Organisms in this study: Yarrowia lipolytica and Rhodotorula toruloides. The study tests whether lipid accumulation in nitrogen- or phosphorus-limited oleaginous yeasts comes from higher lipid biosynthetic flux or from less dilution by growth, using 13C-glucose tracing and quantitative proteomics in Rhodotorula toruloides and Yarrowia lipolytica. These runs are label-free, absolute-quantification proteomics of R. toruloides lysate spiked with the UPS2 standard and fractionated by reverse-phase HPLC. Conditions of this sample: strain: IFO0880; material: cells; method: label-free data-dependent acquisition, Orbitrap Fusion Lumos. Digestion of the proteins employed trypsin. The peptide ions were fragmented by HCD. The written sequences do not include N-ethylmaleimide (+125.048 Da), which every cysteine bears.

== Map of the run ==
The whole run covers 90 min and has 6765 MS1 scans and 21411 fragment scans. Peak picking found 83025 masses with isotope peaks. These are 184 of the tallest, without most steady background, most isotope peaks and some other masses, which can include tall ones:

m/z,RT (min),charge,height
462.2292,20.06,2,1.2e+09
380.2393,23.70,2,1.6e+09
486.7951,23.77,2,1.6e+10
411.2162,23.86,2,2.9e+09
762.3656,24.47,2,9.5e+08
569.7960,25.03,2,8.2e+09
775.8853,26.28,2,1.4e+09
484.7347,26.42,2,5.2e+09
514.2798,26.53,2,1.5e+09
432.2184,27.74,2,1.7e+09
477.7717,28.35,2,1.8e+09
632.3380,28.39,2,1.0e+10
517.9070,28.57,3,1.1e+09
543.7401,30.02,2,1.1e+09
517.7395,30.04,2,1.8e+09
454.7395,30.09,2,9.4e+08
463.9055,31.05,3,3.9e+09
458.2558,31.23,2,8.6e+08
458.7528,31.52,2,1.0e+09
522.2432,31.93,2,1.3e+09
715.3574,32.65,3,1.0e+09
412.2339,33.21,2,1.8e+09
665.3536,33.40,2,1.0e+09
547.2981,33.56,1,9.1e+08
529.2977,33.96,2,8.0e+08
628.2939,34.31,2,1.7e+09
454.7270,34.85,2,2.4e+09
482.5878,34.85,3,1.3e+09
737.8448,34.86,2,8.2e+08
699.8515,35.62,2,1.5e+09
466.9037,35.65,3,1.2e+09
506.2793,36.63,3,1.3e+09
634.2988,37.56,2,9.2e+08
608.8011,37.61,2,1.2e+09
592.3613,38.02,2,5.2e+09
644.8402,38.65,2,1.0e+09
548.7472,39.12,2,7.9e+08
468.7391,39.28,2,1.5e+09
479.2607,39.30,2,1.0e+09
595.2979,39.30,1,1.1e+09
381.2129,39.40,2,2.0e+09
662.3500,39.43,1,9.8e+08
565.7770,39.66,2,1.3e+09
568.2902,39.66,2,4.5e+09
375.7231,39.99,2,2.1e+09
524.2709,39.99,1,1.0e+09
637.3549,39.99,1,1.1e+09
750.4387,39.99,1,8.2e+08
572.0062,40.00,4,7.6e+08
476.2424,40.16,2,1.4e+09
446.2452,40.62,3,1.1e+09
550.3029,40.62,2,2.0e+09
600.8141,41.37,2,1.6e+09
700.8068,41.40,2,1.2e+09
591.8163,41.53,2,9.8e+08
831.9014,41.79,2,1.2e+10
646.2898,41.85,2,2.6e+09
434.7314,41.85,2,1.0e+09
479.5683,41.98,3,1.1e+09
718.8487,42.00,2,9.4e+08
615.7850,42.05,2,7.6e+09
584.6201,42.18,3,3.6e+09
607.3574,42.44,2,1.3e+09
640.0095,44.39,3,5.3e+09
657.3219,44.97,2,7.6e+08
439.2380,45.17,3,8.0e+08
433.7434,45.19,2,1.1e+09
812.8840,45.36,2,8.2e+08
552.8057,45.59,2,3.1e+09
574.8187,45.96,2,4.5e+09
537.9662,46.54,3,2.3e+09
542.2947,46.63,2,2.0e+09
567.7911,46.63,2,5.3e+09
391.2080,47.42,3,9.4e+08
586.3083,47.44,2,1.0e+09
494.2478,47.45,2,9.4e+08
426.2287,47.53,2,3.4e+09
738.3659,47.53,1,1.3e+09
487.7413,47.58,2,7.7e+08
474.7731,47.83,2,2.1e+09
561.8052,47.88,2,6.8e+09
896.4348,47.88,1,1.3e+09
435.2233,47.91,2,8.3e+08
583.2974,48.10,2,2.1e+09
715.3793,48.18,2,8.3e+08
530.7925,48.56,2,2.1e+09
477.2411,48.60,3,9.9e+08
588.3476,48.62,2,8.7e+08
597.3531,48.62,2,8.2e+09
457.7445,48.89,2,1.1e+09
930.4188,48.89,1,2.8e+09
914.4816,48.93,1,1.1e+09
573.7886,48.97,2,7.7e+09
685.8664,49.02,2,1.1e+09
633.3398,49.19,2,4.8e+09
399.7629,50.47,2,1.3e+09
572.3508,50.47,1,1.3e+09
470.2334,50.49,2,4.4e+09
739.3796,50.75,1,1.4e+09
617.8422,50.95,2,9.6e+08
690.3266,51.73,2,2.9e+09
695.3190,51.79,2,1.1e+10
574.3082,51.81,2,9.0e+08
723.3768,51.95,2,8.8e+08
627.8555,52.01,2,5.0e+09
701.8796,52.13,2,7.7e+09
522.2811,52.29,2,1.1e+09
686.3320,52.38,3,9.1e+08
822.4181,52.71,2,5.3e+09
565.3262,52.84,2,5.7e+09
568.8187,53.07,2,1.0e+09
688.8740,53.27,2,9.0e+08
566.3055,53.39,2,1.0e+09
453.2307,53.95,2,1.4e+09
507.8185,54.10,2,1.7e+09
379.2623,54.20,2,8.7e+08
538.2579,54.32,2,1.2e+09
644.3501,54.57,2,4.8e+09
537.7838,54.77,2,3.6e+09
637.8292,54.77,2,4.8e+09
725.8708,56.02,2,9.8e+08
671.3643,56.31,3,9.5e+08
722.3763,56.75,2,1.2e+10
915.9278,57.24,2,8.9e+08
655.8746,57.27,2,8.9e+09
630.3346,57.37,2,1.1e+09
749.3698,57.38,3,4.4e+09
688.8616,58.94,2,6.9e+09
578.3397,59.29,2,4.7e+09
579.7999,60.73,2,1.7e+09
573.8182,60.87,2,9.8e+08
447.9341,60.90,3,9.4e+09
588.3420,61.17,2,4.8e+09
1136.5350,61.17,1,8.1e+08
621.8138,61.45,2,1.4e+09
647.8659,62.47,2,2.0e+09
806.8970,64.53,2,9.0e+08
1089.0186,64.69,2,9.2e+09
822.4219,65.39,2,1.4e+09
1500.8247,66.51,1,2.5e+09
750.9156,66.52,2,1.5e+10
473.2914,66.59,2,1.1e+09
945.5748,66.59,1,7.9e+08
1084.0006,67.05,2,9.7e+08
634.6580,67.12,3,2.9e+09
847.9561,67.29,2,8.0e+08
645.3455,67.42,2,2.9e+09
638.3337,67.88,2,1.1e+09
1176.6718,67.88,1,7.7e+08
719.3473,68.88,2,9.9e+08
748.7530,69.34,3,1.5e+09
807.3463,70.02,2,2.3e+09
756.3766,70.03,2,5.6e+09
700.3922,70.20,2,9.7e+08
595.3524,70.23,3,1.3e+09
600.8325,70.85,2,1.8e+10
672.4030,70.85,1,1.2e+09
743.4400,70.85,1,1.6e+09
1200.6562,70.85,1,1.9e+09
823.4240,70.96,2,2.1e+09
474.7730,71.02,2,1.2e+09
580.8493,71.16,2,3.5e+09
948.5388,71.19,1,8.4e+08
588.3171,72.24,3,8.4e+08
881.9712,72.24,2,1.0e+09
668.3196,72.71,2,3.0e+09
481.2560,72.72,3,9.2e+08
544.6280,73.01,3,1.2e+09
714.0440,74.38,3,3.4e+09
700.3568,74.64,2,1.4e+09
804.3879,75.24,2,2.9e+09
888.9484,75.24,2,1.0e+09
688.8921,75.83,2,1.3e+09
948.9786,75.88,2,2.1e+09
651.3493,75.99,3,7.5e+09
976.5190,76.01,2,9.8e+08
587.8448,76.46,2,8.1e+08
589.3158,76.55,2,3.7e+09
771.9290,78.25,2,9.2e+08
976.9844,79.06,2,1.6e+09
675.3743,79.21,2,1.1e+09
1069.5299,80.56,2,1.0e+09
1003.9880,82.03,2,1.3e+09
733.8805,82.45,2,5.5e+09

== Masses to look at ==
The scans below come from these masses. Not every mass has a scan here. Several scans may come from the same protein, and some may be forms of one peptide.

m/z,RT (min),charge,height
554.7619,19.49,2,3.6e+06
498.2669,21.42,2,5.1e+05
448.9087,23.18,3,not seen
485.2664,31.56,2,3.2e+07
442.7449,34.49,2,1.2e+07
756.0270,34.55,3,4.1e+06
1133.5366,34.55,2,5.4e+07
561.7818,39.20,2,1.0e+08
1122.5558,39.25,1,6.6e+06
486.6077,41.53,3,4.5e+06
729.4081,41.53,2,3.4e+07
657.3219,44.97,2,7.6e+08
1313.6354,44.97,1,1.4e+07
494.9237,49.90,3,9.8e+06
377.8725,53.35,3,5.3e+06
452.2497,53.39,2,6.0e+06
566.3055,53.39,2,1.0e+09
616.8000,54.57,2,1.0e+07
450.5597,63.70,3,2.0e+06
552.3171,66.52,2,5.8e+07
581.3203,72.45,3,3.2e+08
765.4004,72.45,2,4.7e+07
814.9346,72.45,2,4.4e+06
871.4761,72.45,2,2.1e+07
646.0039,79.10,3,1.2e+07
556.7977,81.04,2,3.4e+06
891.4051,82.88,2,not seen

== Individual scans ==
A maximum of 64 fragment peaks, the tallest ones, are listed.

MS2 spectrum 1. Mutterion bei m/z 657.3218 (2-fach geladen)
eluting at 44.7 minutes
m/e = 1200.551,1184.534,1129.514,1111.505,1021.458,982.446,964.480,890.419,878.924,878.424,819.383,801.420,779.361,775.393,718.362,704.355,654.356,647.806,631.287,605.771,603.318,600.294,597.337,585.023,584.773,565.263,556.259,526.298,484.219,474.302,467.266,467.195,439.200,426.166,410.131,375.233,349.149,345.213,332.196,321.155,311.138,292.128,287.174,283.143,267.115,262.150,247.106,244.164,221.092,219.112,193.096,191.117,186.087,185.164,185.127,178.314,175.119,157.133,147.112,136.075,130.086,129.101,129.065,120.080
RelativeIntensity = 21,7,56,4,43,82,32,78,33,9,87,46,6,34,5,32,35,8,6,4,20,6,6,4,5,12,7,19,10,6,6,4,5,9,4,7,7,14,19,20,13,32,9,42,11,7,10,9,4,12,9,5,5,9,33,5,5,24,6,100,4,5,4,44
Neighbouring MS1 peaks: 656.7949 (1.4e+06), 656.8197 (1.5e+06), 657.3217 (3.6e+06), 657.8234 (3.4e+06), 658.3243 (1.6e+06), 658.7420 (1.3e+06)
Peak labels:
ion	m/z
y1	147.112
y3	345.213
y7	704.355
y8	819.383
y9	982.446
y10	1129.514
y10(2+)	565.263
y11	1200.551
b2	185.127
b3	332.196
y1-18	129.101
y1-17	130.086
y10-18	1111.505
y10-18(2+)	556.259
a2	157.133
int(AF-28)	191.117
int(AF)	219.112
int(FY-28)	283.143
int(FY)	311.138
int(FYD)	426.166
F immonium	120.080
Y immonium	136.075
Top candidate: LAFYDTGSNPTK
Certainty: 99%
Alternative assignments: n/a

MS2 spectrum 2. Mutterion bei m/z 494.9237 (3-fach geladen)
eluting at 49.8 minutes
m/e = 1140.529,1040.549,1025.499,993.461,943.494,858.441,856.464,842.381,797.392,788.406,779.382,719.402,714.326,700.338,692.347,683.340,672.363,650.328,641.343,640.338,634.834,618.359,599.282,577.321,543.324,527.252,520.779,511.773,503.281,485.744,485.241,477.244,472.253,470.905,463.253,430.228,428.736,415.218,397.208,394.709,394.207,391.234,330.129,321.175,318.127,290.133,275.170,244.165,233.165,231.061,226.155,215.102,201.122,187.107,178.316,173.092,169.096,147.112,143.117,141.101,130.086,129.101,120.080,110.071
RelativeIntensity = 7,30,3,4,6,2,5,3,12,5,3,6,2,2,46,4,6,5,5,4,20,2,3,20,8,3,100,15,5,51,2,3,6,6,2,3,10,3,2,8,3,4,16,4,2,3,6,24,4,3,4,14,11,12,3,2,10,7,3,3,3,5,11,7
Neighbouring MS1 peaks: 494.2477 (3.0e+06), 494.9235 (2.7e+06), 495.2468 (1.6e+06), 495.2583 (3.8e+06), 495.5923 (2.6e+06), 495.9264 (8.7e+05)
Peak labels:
ion	m/z
y1	147.112
y2	244.165
y3	391.234
y5	618.359
y6	719.402
y7	856.464
y7(2+)	428.736
y8	943.494
y8(2+)	472.253
y9	1040.549
y9(2+)	520.779
y10(2+)	577.321
y11(2+)	634.834
y12(2+)	692.347
b2	215.102
b3	330.129
y1-18	129.101
y1-17	130.086
y2-18	226.155
y9-18(2+)	511.773
y12-18(2+)	683.340
a2	187.107
int(DD)	231.061
int(PSHTNI)	650.328
H immonium	110.071
F immonium	120.080
Top candidate: VDDIPSHTNIFPK
Certainty: 99%
Alternative assignments: n/a

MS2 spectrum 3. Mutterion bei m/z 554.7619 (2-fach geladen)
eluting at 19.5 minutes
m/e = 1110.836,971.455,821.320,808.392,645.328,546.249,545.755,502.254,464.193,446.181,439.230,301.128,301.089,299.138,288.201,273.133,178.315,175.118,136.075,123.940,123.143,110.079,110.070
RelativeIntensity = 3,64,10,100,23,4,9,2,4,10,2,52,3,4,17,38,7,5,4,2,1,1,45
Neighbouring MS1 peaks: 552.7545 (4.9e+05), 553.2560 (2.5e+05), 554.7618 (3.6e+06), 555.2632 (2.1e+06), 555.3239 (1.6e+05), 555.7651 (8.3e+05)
Peak labels:
ion	m/z
y1	175.118
y2	288.201
y6	645.328
y7	808.392
y8	971.455
b2	301.128
b3	464.193
b7	821.320
b3-18	446.181
a2	273.133
prec-18(2+)	545.755
prec-17(2+)	546.249
H immonium	110.070
Y immonium	136.075
Top candidate: HYYGNGEIR
Certainty: 99%
Alternative assignments: n/a

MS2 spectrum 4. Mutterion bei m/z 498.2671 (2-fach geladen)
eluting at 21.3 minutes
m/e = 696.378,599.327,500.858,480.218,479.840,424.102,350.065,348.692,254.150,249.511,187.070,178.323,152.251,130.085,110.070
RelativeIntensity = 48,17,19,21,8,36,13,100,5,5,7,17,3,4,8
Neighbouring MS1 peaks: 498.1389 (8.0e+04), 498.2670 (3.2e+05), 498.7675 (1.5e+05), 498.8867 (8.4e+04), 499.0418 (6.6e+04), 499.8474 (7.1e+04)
Peak labels:
ion	m/z
y5	599.327
y6	696.378
y6(2+)	348.692
b2	187.070
Top candidate: EGIPPAQQR
Certainty: 75%
Alternative assignments: n/a

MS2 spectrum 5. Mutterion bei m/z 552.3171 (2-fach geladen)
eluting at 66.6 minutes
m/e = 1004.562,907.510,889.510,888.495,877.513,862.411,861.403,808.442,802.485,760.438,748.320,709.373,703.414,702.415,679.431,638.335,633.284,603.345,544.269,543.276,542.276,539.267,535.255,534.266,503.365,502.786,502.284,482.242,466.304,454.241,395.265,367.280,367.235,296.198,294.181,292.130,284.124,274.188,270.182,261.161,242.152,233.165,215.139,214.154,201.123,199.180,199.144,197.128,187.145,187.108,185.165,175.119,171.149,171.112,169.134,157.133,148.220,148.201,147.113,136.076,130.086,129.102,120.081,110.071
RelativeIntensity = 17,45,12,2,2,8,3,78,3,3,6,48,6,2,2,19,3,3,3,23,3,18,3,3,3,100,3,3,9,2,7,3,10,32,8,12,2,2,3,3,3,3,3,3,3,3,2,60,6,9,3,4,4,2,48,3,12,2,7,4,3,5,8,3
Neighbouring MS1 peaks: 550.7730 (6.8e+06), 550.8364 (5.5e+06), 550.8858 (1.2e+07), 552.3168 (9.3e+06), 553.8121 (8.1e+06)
Peak labels:
ion	m/z
y1	147.113
y2	294.181
y4	482.242
y5	539.267
y6	638.335
y7	709.373
y8	808.442
y9	907.510
y10	1004.562
y10(2+)	502.786
b2	197.128
b3	296.198
b4	395.265
b5	466.304
y1-18	129.102
y1-17	130.086
a2	169.134
int(VA)	171.112
int(VV-28)	171.149
int(VV)	199.144
int(VVA)	270.182
int(PVVA)	367.235
F immonium	120.081
Top candidate: VPVVAVGGMFK
Certainty: 99%
Alternative assignments: n/a

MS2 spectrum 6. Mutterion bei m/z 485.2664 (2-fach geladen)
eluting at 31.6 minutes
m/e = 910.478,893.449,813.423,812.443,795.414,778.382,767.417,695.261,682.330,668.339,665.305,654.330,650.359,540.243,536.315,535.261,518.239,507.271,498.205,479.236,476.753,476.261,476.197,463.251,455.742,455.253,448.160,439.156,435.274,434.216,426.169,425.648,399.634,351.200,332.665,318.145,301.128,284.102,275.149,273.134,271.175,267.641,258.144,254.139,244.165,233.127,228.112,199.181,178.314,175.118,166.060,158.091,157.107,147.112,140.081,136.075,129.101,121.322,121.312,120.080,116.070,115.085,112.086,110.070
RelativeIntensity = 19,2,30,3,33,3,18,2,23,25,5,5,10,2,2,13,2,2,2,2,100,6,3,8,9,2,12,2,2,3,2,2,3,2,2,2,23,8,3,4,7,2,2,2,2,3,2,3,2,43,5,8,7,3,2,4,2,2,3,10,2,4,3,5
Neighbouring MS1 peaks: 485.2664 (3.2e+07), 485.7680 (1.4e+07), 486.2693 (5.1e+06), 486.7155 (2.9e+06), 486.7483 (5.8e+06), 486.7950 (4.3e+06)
Peak labels:
ion	m/z
y1	175.118
y3	435.274
y4	536.315
y5	650.359
y6	813.423
b3	434.216
b4	535.261
b5	682.330
b6	795.414
y1-18	157.107
y1-17	158.091
y2-17	271.175
b4-17	518.239
b5-17	665.305
b5-18(2+)	332.665
b6-17	778.382
a5	654.330
a6	767.417
prec-18(2+)	476.261
prec-17(2+)	476.753
R-17 immonium	112.086
F immonium	120.080
Y immonium	136.075
Top candidate: RYNTFLR
Certainty: 99%
Alternative assignments: n/a

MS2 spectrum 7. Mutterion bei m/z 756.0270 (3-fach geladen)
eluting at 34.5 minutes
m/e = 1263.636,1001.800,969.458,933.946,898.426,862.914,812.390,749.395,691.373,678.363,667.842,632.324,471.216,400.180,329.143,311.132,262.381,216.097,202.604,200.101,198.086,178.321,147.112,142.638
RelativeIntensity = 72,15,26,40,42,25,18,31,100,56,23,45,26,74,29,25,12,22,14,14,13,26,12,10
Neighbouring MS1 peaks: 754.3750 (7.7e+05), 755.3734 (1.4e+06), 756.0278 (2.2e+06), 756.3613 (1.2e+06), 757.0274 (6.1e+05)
Peak labels:
ion	m/z
y6	678.363
y7	749.395
y13	1263.636
y13(2+)	632.324
y14(2+)	667.842
y17(2+)	812.390
y18(2+)	862.914
y19(2+)	898.426
y20(2+)	933.946
y21(2+)	969.458
b3	329.143
b4	400.180
b5	471.216
b3-18	311.132
int(SQ-18)	198.086
int(QA)	200.101
int(SQ)	216.097
Top candidate: (+42.01)-ASQAAATSSDAPGSSSVAPATHPR
Certainty: 90%
Alternative assignments: n/a

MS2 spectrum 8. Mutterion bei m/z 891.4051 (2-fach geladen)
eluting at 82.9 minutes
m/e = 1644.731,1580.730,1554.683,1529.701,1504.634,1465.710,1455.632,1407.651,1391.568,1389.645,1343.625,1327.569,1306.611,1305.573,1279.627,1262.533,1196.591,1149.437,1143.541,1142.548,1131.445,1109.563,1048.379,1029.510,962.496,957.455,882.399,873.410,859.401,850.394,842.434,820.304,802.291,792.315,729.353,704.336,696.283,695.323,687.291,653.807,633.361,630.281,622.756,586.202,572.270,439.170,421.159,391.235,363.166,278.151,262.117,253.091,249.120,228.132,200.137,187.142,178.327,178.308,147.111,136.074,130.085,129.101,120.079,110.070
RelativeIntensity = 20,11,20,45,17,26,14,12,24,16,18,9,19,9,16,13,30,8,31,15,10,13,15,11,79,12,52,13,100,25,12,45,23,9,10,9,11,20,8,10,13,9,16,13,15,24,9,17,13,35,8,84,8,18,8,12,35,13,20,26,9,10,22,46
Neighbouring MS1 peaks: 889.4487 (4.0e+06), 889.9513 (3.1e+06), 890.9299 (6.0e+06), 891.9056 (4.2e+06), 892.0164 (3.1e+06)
Peak labels:
ion	m/z
y1	147.111
y2	278.151
y3	391.235
y5	633.361
y8	962.496
y9	1109.563
y10	1196.591
y11	1343.625
y12	1529.701
y13	1644.731
b2	253.091
b3	439.170
b4	586.202
b6	820.304
b8	1048.379
b9	1149.437
b10	1262.533
b11	1391.568
b11(2+)	696.283
b12	1504.634
y1-18	129.101
y1-17	130.085
y11-64	1279.627
y12-64	1465.710
y13-64	1580.730
b3-18	421.159
b6-18	802.291
b9-18	1131.445
b10-18(2+)	622.756
b11-64	1327.569
b11-18(2+)	687.291
prec-64(2+)	859.401
prec-18(2+)	882.399
int(PMTLE)	572.270
H immonium	110.070
F immonium	120.079
Top candidate: HDWM(+15.99)SFPMTLELMK
Certainty: 99%
Alternative assignments: n/a

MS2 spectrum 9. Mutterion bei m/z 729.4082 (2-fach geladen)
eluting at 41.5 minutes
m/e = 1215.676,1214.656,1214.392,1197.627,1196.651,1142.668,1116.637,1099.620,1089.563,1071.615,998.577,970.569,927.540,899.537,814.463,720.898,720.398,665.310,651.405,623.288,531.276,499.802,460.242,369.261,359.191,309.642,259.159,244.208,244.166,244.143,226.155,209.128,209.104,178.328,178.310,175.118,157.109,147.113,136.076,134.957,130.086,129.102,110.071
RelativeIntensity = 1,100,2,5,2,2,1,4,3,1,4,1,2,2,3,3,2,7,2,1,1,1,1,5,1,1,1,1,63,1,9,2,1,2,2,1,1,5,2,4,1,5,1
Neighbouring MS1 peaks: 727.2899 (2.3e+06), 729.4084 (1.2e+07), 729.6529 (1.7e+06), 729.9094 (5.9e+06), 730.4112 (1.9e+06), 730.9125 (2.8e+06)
Peak labels:
ion	m/z
y1	147.113
y2	244.166
y3	359.191
y4	460.242
y5	531.276
y10	1089.563
b3	369.261
b6	651.405
b7	814.463
b8	927.540
b9	998.577
b9(2+)	499.802
b10	1099.620
b11	1214.656
y1-18	129.102
y1-17	130.086
y2-18	226.155
b11-18	1196.651
b11-17	1197.627
prec-18(2+)	720.398
prec-17(2+)	720.898
Y immonium	136.076
Top candidate: RIVPGQYLATDPK
Certainty: 99%
Alternative assignments: n/a

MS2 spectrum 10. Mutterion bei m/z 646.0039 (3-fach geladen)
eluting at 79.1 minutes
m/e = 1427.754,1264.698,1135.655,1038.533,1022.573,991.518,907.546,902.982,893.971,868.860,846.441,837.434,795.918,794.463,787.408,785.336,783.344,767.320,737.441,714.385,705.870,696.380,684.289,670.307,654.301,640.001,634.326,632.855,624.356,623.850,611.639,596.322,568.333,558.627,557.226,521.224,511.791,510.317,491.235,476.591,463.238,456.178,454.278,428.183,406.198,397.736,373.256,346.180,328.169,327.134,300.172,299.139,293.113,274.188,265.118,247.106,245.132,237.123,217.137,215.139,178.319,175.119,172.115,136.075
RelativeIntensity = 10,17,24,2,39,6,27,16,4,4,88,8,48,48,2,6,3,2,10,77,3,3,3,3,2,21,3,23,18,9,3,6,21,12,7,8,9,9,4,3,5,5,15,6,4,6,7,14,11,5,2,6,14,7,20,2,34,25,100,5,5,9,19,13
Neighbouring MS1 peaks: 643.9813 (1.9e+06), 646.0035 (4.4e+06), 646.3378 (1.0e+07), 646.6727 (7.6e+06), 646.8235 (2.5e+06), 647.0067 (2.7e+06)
Peak labels:
ion	m/z
y1	175.119
y2	274.188
y3	373.256
y4	510.317
y5	624.356
y6	737.441
y7	794.463
y7(2+)	397.736
y8	907.546
y8(2+)	454.278
y9	1022.573
y9(2+)	511.791
y10	1135.655
y10(2+)	568.333
y11	1264.698
y11(2+)	632.855
y12	1427.754
y12(2+)	714.385
y13(2+)	795.918
y14(2+)	846.441
y15(2+)	902.982
b2	245.132
b3	346.180
y11-18(2+)	623.850
y12-17(2+)	705.870
y13-17(2+)	787.408
y14-18(2+)	837.434
y15-18(2+)	893.971
b3-18	328.169
b4-18	491.235
b5-18	654.301
b6-18	783.344
a2	217.137
prec-18(3+)	640.001
int(LT)	215.139
int(TY-28)	237.123
int(TY-18)	247.106
int(TY)	265.118
int(YE)	293.113
int(YY-28)	299.139
int(YY)	327.134
int(YEL)	406.198
int(TYY)	428.183
int(YYE)	456.178
int(YELD)	521.224
int(TYYE)	557.226
Y immonium	136.075
Top candidate: MLTYYELDLGLNHVVR
Certainty: 99%
Alternative assignments: n/a

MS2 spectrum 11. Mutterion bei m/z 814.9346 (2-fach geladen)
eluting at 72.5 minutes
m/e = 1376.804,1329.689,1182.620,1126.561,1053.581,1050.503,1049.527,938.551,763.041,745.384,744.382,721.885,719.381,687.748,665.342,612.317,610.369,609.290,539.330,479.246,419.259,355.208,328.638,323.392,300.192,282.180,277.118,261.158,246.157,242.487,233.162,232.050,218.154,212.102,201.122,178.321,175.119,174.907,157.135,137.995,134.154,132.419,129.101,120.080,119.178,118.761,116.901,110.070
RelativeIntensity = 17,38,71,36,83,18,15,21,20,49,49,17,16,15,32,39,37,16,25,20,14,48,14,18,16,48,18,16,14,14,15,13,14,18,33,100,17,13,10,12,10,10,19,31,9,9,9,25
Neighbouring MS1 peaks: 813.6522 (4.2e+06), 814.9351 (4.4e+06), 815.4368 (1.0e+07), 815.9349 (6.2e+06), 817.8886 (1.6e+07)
Peak labels:
ion	m/z
y2	218.154
y3	355.208
y5	539.330
y6	610.369
y8(2+)	419.259
y9	938.551
y10	1053.581
y11	1182.620
y12	1329.689
y12(2+)	665.342
y13(2+)	721.885
b3	300.192
y1-18	129.101
y2-17	201.122
b3-18	282.180
int(FE)	277.118
H immonium	110.070
F immonium	120.080
Top candidate: VSLFEDTNLAAIHAK
Certainty: 99%
Alternative assignments: n/a

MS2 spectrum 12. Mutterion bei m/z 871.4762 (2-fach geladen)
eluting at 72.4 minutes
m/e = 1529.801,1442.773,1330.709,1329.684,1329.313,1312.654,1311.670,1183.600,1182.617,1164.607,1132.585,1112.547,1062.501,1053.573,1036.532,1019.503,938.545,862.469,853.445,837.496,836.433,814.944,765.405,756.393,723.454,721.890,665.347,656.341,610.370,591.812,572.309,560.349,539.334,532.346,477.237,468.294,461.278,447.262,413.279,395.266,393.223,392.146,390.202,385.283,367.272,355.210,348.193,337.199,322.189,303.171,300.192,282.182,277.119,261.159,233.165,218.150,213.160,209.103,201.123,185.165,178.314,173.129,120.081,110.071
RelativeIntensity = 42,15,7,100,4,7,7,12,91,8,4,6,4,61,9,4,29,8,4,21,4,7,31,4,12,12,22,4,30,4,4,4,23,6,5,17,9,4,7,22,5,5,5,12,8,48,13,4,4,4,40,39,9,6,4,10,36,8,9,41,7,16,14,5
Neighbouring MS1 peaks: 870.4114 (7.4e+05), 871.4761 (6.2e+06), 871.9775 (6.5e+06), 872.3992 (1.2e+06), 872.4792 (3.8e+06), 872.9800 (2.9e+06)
Compared with scan 11, the neutral mass is about 113.08 Da heavier. The two peak together, so the shorter may have broken off the longer in the ion source. The peaks in common include scan 11's y5, y6, y9, y10, y11, y12, y12(2+) and y13(2+). Shifted by that mass: that scan's b3 to 413.279 (b4 here).
Peak labels:
ion	m/z
y2	218.150
y3	355.210
y4	468.294
y5	539.334
y6	610.370
y7	723.454
y8	837.496
y9	938.545
y10	1053.573
y11	1182.617
y11(2+)	591.812
y12	1329.684
y12(2+)	665.347
y13	1442.773
y13(2+)	721.890
y14	1529.801
y14(2+)	765.405
y15(2+)	814.944
b2	213.160
b3	300.192
b4	413.279
b5	560.349
b9	1019.503
b10	1132.585
y2-17	201.123
y3-18	337.199
y11-18	1164.607
y12-18	1311.670
y12-17	1312.654
y12-18(2+)	656.341
y14-18(2+)	756.393
b3-18	282.182
b4-18	395.266
a2	185.165
a4	385.283
prec-18(2+)	862.469
int(HA)	209.103
int(LF-28)	233.165
int(LF)	261.159
int(FE)	277.119
int(AIH)	322.189
int(SLF)	348.193
int(LFE)	390.202
int(FED)	392.146
int(AAIH)	393.223
int(VSLF)	447.262
int(SLFE)	477.237
H immonium	110.071
F immonium	120.081
Top candidate: LVSLFEDTNLAAIHAK
Certainty: 99%
Alternative assignments: n/a

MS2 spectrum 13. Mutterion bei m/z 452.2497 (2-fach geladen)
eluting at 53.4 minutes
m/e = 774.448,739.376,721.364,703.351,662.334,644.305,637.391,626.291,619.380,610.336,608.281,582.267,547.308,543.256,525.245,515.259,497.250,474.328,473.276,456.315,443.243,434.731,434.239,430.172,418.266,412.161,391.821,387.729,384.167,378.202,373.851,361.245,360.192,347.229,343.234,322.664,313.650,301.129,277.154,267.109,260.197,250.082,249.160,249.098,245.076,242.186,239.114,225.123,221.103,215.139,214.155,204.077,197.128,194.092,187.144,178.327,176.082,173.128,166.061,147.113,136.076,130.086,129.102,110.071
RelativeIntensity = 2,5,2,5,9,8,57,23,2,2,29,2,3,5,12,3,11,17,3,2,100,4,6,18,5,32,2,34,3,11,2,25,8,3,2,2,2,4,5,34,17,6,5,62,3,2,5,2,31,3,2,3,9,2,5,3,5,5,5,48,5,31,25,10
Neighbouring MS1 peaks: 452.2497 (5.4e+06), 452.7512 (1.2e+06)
Peak labels:
ion	m/z
y1	147.113
y2	260.197
y3	361.245
y4	474.328
y5	637.391
y6	774.448
y6(2+)	387.729
b2	267.109
b3	430.172
b4	543.256
b5	644.305
y1-18	129.102
y1-17	130.086
y2-18	242.186
y3-18	343.234
y4-18	456.315
y5-18	619.380
b2-18	249.098
b3-18	412.161
b4-18	525.245
b5-18	626.291
b5-18(2+)	313.650
b6-18	739.376
a2	239.114
a4	515.259
prec-18(2+)	443.243
int(IT-28)	187.144
int(IT-18)	197.128
int(IT)	215.139
int(YI-28)	249.160
int(YI)	277.154
int(HY)	301.129
int(YIT-18)	360.192
int(YIT)	378.202
H immonium	110.071
Y immonium	136.076
Top candidate: EHYITIK
Certainty: 99%
Alternative assignments: n/a

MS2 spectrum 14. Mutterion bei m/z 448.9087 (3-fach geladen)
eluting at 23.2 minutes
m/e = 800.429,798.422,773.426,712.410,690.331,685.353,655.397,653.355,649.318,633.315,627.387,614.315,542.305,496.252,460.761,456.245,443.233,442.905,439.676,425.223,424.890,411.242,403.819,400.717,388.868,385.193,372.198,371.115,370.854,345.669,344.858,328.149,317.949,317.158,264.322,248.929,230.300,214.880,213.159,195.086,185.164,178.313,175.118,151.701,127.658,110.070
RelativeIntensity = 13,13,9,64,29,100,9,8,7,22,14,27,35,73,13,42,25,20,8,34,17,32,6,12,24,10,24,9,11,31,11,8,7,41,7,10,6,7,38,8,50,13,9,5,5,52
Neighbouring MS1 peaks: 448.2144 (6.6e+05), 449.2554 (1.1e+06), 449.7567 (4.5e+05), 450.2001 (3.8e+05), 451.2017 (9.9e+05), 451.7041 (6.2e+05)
Peak labels:
ion	m/z
y1	175.118
y4	496.252
y5	633.315
y5(2+)	317.158
y6	690.331
y6(2+)	345.669
b3	372.198
b5	542.305
b7	712.410
b9(2+)	460.761
prec-18(3+)	442.905
prec-17(3+)	443.233
int(GH)	195.086
H immonium	110.070
Top candidate: RSQLGLGHAYSR
Certainty: 99%
Alternative assignments: n/a

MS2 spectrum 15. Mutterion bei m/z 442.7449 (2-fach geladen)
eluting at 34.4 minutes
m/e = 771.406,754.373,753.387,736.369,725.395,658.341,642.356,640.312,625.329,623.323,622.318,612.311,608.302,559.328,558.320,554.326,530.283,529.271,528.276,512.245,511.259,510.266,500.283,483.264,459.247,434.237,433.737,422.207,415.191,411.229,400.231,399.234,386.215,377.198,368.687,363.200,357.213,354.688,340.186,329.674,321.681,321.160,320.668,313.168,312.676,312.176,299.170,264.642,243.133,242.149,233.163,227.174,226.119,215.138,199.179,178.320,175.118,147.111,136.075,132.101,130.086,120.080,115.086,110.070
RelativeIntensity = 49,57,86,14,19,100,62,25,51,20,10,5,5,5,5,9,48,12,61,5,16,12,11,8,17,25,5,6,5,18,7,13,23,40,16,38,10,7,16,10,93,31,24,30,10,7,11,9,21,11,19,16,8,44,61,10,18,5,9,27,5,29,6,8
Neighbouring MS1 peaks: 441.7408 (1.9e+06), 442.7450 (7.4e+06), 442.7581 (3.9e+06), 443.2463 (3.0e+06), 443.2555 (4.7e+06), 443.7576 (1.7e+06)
Peak labels:
ion	m/z
y1	132.101
y3	357.213
y5	642.356
y5(2+)	321.681
b2	243.133
b3	399.234
b4	528.276
b4(2+)	264.642
b5	625.329
b5(2+)	313.168
b6	753.387
b6(2+)	377.198
y2-18	242.149
y3-17	340.186
y5-18(2+)	312.676
y6-17	754.373
b4-18	510.266
b5-17	608.302
b6-17(2+)	368.687
a2	215.138
a4	500.283
a6	725.395
prec-18(2+)	433.737
int(PQ)	226.119
int(ERE)	415.191
int(REPQ)	511.259
int(EREP)	512.245
Top candidate: LEREPQL
Certainty: 95%
Alternative assignments: n/a

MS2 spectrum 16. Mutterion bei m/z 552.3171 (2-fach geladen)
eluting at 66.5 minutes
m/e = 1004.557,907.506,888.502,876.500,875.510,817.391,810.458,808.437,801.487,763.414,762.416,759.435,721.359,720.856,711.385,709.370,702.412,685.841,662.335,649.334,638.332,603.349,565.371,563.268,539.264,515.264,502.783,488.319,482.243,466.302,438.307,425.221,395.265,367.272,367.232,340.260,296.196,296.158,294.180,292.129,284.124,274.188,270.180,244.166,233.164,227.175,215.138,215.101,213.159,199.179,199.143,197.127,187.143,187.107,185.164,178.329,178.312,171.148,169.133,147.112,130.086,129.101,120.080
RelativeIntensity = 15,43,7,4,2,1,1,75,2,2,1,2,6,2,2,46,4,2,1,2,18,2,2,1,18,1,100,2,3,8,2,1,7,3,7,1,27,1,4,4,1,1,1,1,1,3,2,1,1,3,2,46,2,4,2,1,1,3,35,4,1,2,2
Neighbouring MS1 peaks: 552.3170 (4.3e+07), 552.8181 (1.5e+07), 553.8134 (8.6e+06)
The same precursor as scan 5 and at about the same time. Recurring here: that scan's y4, y5, y6, y7, y8, y9, y10 and y10(2+).
Peak labels:
ion	m/z
y1	147.112
y2	294.180
y3	425.221
y4	482.243
y5	539.264
y6	638.332
y7	709.370
y8	808.437
y9	907.506
y10	1004.557
y10(2+)	502.783
b2	197.127
b3	296.196
b4	395.265
b5	466.302
b6	565.371
b9	810.458
y1-18	129.101
y1-17	130.086
a2	169.133
a4	367.272
a5	438.307
int(VV-28)	171.148
int(VV)	199.143
int(VVA)	270.180
int(PVVA)	367.232
F immonium	120.080
Top candidate: VPVVAVGGMFK
Certainty: 99%
Alternative assignments: n/a

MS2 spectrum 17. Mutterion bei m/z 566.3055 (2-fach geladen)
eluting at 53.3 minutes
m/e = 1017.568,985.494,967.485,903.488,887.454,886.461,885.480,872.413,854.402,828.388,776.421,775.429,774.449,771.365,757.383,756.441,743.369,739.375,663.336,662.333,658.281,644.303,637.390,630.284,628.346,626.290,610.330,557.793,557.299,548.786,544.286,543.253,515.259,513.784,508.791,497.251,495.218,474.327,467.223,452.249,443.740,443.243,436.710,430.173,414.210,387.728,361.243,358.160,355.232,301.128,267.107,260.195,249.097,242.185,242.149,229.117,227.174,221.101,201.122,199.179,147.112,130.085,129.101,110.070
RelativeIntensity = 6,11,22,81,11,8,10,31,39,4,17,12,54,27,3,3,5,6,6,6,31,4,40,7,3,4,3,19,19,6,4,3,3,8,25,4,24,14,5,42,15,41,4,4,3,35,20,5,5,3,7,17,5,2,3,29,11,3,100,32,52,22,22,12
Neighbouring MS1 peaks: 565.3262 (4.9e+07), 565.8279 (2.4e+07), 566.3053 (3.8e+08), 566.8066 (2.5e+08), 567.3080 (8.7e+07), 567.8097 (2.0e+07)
Relative to scan 13, this peptide measures about 228.11 Da heavier. The two peak together, so the shorter may have broken off the longer in the ion source. The peaks in common include scan 13's y1, y2, y3, y4, y5, y6 and y6(2+). Shifted by that mass: that scan's b2 to 495.218 (b4 here), b3 to 658.281 (b5 here), b4 to 771.365 (b6 here), b5 to 872.413 (b7 here).
Peak labels:
ion	m/z
y1	147.112
y2	260.195
y3	361.243
y4	474.327
y5	637.390
y6	774.449
y6(2+)	387.728
y7	903.488
y7(2+)	452.249
y8(2+)	508.791
b2	229.117
b3	358.160
b4	495.218
b5	658.281
b6	771.365
b7	872.413
b7(2+)	436.710
b8	985.494
y1-18	129.101
y1-17	130.085
y2-18	242.185
y6-18	756.441
y7-18	885.480
y7-17	886.461
y7-18(2+)	443.243
y7-17(2+)	443.740
b7-18	854.402
b8-18	967.485
a2	201.122
a4	467.223
a5	630.284
a6	743.369
prec-18(2+)	557.299
prec-17(2+)	557.793
int(EH-18)	249.097
int(EH)	267.107
int(HY)	301.128
int(HYI)	414.210
int(EHY)	430.173
int(HYIT)	515.259
int(IEHY)	543.253
H immonium	110.070
Top candidate: DIEHYITIK
Certainty: 99%
Alternative assignments: n/a

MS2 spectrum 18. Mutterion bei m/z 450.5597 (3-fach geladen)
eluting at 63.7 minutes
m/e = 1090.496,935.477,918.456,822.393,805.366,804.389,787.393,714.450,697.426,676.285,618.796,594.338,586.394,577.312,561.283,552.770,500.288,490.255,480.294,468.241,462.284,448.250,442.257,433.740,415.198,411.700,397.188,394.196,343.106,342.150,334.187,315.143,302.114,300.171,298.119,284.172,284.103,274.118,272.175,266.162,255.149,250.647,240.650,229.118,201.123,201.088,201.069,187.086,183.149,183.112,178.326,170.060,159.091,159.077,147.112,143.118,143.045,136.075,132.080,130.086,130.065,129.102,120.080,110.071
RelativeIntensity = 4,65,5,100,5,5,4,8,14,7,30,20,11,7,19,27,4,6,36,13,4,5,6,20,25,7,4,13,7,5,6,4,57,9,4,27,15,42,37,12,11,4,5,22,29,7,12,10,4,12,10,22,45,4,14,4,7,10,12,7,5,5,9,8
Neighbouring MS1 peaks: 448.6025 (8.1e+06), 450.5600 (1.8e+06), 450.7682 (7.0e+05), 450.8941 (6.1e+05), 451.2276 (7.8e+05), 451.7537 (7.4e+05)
Peak labels:
ion	m/z
y1	147.112
y2	284.172
y4	480.294
y4(2+)	240.650
y5	594.338
y6	822.393
y6(2+)	411.700
y7	935.477
y7(2+)	468.241
y8(2+)	561.283
y9(2+)	618.796
b2	229.118
b3	415.198
y1-18	129.102
y1-17	130.086
y2-18	266.162
y4-18	462.284
y5-17	577.312
y6-17	805.366
y7-17	918.456
y8-17(2+)	552.770
b3-18	397.188
a2	201.123
int(WI-28)	272.175
int(N(+0.98)W-28)	274.118
int(WI)	300.171
int(N(+0.98)W)	302.114
int(PVH)	334.187
int(IC)	342.150
int(CN)	343.106
H immonium	110.071
W immonium	159.091
Top candidate: IN(+0.98)WICNPVHK
Certainty: 99%
Alternative assignments: n/a

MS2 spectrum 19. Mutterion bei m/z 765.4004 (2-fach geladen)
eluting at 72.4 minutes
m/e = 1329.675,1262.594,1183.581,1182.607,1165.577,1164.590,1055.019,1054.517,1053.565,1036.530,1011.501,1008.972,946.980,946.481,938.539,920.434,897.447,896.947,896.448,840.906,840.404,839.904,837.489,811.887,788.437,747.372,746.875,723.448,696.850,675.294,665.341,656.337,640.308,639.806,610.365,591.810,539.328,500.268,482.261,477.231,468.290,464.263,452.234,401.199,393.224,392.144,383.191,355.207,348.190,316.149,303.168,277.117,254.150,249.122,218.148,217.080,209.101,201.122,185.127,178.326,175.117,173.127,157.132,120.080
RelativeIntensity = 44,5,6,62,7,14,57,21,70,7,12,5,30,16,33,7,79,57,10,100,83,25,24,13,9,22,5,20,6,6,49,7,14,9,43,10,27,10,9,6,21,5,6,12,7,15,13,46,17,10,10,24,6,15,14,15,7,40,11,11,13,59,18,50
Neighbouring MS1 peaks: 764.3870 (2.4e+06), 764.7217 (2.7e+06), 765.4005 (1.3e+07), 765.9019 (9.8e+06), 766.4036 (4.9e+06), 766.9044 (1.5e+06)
Against scan 11, this peptide measures about 99.07 Da lighter. The two peak together, so the shorter may have broken off the longer in the ion source. Recurring here: scan 11's y3, y5, y6, y9, y10, y11, y12 and y12(2+). Moved by the same mass: that scan's b3 to 201.122 (b2 here).
Peak labels:
ion	m/z
y2	218.148
y3	355.207
y4	468.290
y5	539.328
y6	610.365
y7	723.448
y8	837.489
y9	938.539
y10	1053.565
y11	1182.607
y11(2+)	591.810
y12	1329.675
y12(2+)	665.341
b2	201.122
b3	348.190
b4	477.231
b8	920.434
y10-17	1036.530
y11-18	1164.590
y11-17	1165.577
y12-18(2+)	656.337
b6-18	675.294
a2	173.127
int(LA-28)	157.132
int(LA)	185.127
int(HA)	209.101
int(DT)	217.080
int(FE-28)	249.122
int(FE)	277.117
int(FED)	392.144
int(AAIH)	393.224
F immonium	120.080
Top candidate: SLFEDTNLAAIHAK
Certainty: 99%
Alternative assignments: n/a

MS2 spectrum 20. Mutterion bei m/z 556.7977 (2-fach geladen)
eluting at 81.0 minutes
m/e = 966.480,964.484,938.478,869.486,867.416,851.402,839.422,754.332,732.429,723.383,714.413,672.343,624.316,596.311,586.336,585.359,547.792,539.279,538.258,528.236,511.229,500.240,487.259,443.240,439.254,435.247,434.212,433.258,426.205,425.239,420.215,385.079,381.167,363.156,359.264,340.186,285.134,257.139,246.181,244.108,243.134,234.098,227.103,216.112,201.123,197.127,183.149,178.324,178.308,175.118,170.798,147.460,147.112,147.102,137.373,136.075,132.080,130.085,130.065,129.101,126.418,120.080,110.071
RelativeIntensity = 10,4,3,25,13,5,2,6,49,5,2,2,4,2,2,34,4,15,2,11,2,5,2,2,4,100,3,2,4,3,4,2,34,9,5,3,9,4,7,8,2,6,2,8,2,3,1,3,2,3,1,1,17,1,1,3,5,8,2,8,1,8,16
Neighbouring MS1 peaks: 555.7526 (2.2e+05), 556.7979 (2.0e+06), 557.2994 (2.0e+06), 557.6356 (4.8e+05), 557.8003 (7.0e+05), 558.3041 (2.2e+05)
Peak labels:
ion	m/z
y1	147.112
y2	246.181
y3	359.264
y5	585.359
y6	732.429
y7	869.486
y7(2+)	435.247
b2	244.108
b3	381.167
b4	528.236
b6	754.332
b7	867.416
b7(2+)	434.212
b8	966.480
y1-18	129.101
y1-17	130.085
y6-18	714.413
b3-18	363.156
a2	216.112
a4	500.240
a7	839.422
prec-18(2+)	547.792
int(PE)	227.103
int(EL)	243.134
int(HF-28)	257.139
int(HF)	285.134
int(PEL)	340.186
int(PELV)	439.254
int(HFPE)	511.229
H immonium	110.071
F immonium	120.080
Top candidate: GWHFPELVK
Certainty: 99%
Alternative assignments: n/a

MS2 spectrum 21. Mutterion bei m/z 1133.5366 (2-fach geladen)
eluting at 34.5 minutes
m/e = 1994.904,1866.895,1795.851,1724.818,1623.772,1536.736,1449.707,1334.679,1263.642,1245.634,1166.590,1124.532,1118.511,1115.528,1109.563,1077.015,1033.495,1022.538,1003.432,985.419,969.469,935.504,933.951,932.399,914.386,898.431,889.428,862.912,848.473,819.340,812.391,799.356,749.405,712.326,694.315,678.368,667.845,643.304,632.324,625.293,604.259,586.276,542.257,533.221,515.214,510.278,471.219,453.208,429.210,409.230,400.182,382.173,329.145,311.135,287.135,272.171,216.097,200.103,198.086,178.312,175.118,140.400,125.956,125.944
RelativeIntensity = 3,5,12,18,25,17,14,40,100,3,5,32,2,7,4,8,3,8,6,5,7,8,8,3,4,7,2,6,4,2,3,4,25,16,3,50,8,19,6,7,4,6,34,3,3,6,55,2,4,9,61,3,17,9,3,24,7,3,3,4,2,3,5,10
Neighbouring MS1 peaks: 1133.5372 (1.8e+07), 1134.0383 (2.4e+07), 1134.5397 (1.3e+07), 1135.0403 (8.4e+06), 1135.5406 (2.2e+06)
Same neutral mass as scan 7, at another charge and at about the same time. Recurring here: scan 7's y13, y13(2+), y14(2+), y17(2+), y18(2+), y19(2+), y20(2+) and y21(2+).
Peak labels:
ion	m/z
y1	175.118
y2	272.171
y3	409.230
y4	510.278
y6	678.368
y7	749.405
y8	848.473
y9	935.504
y10	1022.538
y11	1109.563
y12	1166.590
y13	1263.642
y13(2+)	632.324
y14	1334.679
y14(2+)	667.845
y15	1449.707
y16	1536.736
y17	1623.772
y17(2+)	812.391
y18	1724.818
y18(2+)	862.912
y19	1795.851
y19(2+)	898.431
y20	1866.895
y20(2+)	933.951
y21(2+)	969.469
y22(2+)	1033.495
y23(2+)	1077.015
b3	329.145
b4	400.182
b5	471.219
b6	542.257
b7	643.304
b10	932.399
b11	1003.432
b22	1994.904
y13-18	1245.634
y19-18(2+)	889.428
b3-18	311.135
b4-18	382.173
b5-18	453.208
b7-18	625.293
b8-18	712.326
b9-18	799.356
b10-18	914.386
b11-18	985.419
prec-18(2+)	1124.532
int(SQ-18)	198.086
int(QA)	200.103
int(SQ)	216.097
int(SQA)	287.135
Top candidate: (+42.01)-ASQAAATSSDAPGSSSVAPATHPR
Certainty: 99%
Alternative assignments: n/a

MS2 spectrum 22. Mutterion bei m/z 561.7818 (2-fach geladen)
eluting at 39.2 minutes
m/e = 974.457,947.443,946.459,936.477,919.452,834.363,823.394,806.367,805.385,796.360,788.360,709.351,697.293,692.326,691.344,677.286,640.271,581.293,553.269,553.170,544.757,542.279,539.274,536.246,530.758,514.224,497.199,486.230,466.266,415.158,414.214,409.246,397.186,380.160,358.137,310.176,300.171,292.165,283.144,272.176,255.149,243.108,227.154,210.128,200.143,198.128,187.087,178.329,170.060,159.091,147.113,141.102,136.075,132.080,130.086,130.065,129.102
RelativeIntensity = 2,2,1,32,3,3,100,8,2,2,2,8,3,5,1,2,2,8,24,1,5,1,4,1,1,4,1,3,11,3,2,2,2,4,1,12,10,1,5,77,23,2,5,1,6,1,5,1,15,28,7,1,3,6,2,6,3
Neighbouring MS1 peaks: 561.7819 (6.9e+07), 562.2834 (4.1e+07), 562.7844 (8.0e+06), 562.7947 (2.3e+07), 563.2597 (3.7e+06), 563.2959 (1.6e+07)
Peak labels:
ion	m/z
y1	147.113
y2	310.176
y3	409.246
y4	466.266
y5	581.293
y6	709.351
y7	823.394
y8	936.477
b2	300.171
b3	414.214
y1-18	129.102
y1-17	130.086
y2-18	292.165
y6-18	691.344
y6-17	692.326
y7-18	805.385
y7-17	806.367
y8-17	919.452
b3-17	397.186
b5-17	640.271
b6-17	697.293
b7-17	796.360
a2	272.176
prec-17(2+)	553.269
int(NQ)	243.108
int(NQD)	358.137
int(NQDG)	415.158
Y immonium	136.075
W immonium	159.091
Top candidate: WINQDGVYK
Certainty: 99%
Alternative assignments: n/a

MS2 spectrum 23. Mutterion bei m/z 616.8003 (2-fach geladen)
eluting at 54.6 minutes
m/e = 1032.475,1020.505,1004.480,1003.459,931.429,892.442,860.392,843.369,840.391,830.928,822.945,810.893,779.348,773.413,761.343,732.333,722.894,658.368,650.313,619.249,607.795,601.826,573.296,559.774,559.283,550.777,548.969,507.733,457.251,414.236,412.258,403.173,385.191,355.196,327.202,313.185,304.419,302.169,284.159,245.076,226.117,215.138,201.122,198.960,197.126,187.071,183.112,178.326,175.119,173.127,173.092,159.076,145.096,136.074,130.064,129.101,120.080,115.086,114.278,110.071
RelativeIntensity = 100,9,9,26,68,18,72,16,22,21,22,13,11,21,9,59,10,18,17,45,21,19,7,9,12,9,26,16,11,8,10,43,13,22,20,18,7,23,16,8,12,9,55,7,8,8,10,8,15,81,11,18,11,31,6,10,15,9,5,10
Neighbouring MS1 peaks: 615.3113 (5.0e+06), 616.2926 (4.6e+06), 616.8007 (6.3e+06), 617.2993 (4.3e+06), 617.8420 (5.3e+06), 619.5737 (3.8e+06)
Peak labels:
ion	m/z
y1	175.119
y2	403.173
y4	619.249
y5	732.333
y6	860.392
y7	931.429
y8	1032.475
b2	201.122
b3	302.169
y6-17	843.369
y8-18(2+)	507.733
b2-18	183.112
b3-18	284.159
b4-18	355.196
a2	173.127
prec-18(2+)	607.795
int(TA-28)	145.096
int(TA)	173.092
int(LT-18)	197.126
int(LT)	215.138
int(AQL)	313.185
int(LTAQ)	414.236
Top candidate: SLTAQLTDCR
Certainty: 99%
Alternative assignments: n/a

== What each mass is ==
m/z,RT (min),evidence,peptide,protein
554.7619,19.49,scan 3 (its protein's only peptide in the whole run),HYYGNGEIR,"mannan endo-1,4-beta-mannosidase (A0A0K3CLA4) (rests on one peptide)"
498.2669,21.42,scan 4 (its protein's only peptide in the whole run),EGIPPAQQR (uncertain),"RHTO0S20e01530g1_1 (A0A061BFM4), if the peptide is right (rests on one peptide)"
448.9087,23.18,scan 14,RSQLGLGHAYSR,Nucleolar protein 56 (A0A061ATF1)
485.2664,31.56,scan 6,RYNTFLR,sphingolipid C(9)-methyltransferase (A0A0K3CNN6)
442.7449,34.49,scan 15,LEREPQL,sphingolipid C(9)-methyltransferase (A0A0K3CNN6)
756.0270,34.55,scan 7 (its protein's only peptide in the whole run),(+42.01)-ASQAAATSSDAPGSSSVAPATHPR,FGENESH: predicted gene_2.465 protein (A0A0K3CA79) (rests on one peptide)
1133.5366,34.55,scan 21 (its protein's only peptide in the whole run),(+42.01)-ASQAAATSSDAPGSSSVAPATHPR,FGENESH: predicted gene_2.465 protein (A0A0K3CA79) (rests on one peptide)
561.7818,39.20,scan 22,WINQDGVYK,Ribosomal protein L15 (A0A511K6U7)
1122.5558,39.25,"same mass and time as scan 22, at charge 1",WINQDGVYK,Ribosomal protein L15 (A0A511K6U7)
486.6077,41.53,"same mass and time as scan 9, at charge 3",RIVPGQYLATDPK,Pre-mRNA-splicing factor RSE1 (A0A0K3CL64)
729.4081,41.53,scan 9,RIVPGQYLATDPK,Pre-mRNA-splicing factor RSE1 (A0A0K3CL64)
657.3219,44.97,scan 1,LAFYDTGSNPTK,Nucleolar protein 56 (A0A061ATF1)
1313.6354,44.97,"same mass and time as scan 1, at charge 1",LAFYDTGSNPTK,Nucleolar protein 56 (A0A061ATF1)
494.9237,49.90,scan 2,VDDIPSHTNIFPK,sphingolipid C(9)-methyltransferase (A0A0K3CNN6)
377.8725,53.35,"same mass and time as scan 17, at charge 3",DIEHYITIK,sphingolipid C(9)-methyltransferase (A0A0K3CNN6)
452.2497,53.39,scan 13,EHYITIK,sphingolipid C(9)-methyltransferase (A0A0K3CNN6)
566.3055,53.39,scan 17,DIEHYITIK,sphingolipid C(9)-methyltransferase (A0A0K3CNN6)
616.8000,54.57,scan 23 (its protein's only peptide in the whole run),SLTAQLTDCR,WD40-repeat-containing domain protein (A0A2S9ZWD0) (rests on one peptide)
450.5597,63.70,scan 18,IN(+0.98)WICNPVHK,Ribosomal protein L15 (A0A511K6U7)
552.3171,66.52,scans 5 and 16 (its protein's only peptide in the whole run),VPVVAVGGMFK,Translation initiation factor eIF2B subunit beta (A0A2T0AJ27) (rests on one peptide)
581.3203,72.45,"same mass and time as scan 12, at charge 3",LVSLFEDTNLAAIHAK,Histone-fold-containing protein (A0A2T0AHS0)
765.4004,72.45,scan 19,SLFEDTNLAAIHAK,Histone-fold-containing protein (A0A2T0AHS0)
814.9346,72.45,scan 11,VSLFEDTNLAAIHAK,Histone-fold-containing protein (A0A2T0AHS0)
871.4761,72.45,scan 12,LVSLFEDTNLAAIHAK,Histone-fold-containing protein (A0A2T0AHS0)
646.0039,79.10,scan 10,MLTYYELDLGLNHVVR,Pre-mRNA-splicing factor RSE1 (A0A0K3CL64)
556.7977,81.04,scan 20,GWHFPELVK,Nucleolar protein 56 (A0A061ATF1)
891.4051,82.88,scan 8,HDWM(+15.99)SFPMTLELMK,sphingolipid C(9)-methyltransferase (A0A0K3CNN6)

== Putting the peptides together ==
- Scans 1, 14 and 20: 3 peptides of Nucleolar protein 56 (RHTO0S_05e08856g, A0A061ATF1). These scans cover residues 141-152, 192-200 and 404-415 of its 510 residues.
- Scans 2, 6, 8, 13, 15 and 17: 6 peptides of sphingolipid C(9)-methyltransferase (FGENESH: predicted gene_12.116, A0A0K3CNN6). These scans cover residues 98-106, 148-161, 322-328 and 463-482 of its 484 residues.
- Scans 9 and 10: 2 peptides of Pre-mRNA-splicing factor RSE1 (FGENESH: predicted gene_7.187, A0A0K3CL64). These scans cover residues 116-128 and 209-224 of its 1212 residues.
- Scans 11, 12 and 19: 3 peptides of Histone-fold-containing protein (AAT19DRAFT_8629, A0A2T0AHS0). These scans cover residues 125-140 of its 226 residues.
- Scans 18 and 22: 2 peptides of Ribosomal protein L15 (Rt10032_c01g0088, A0A511K6U7). These scans cover residues 120-128 and 148-157 of its 201 residues.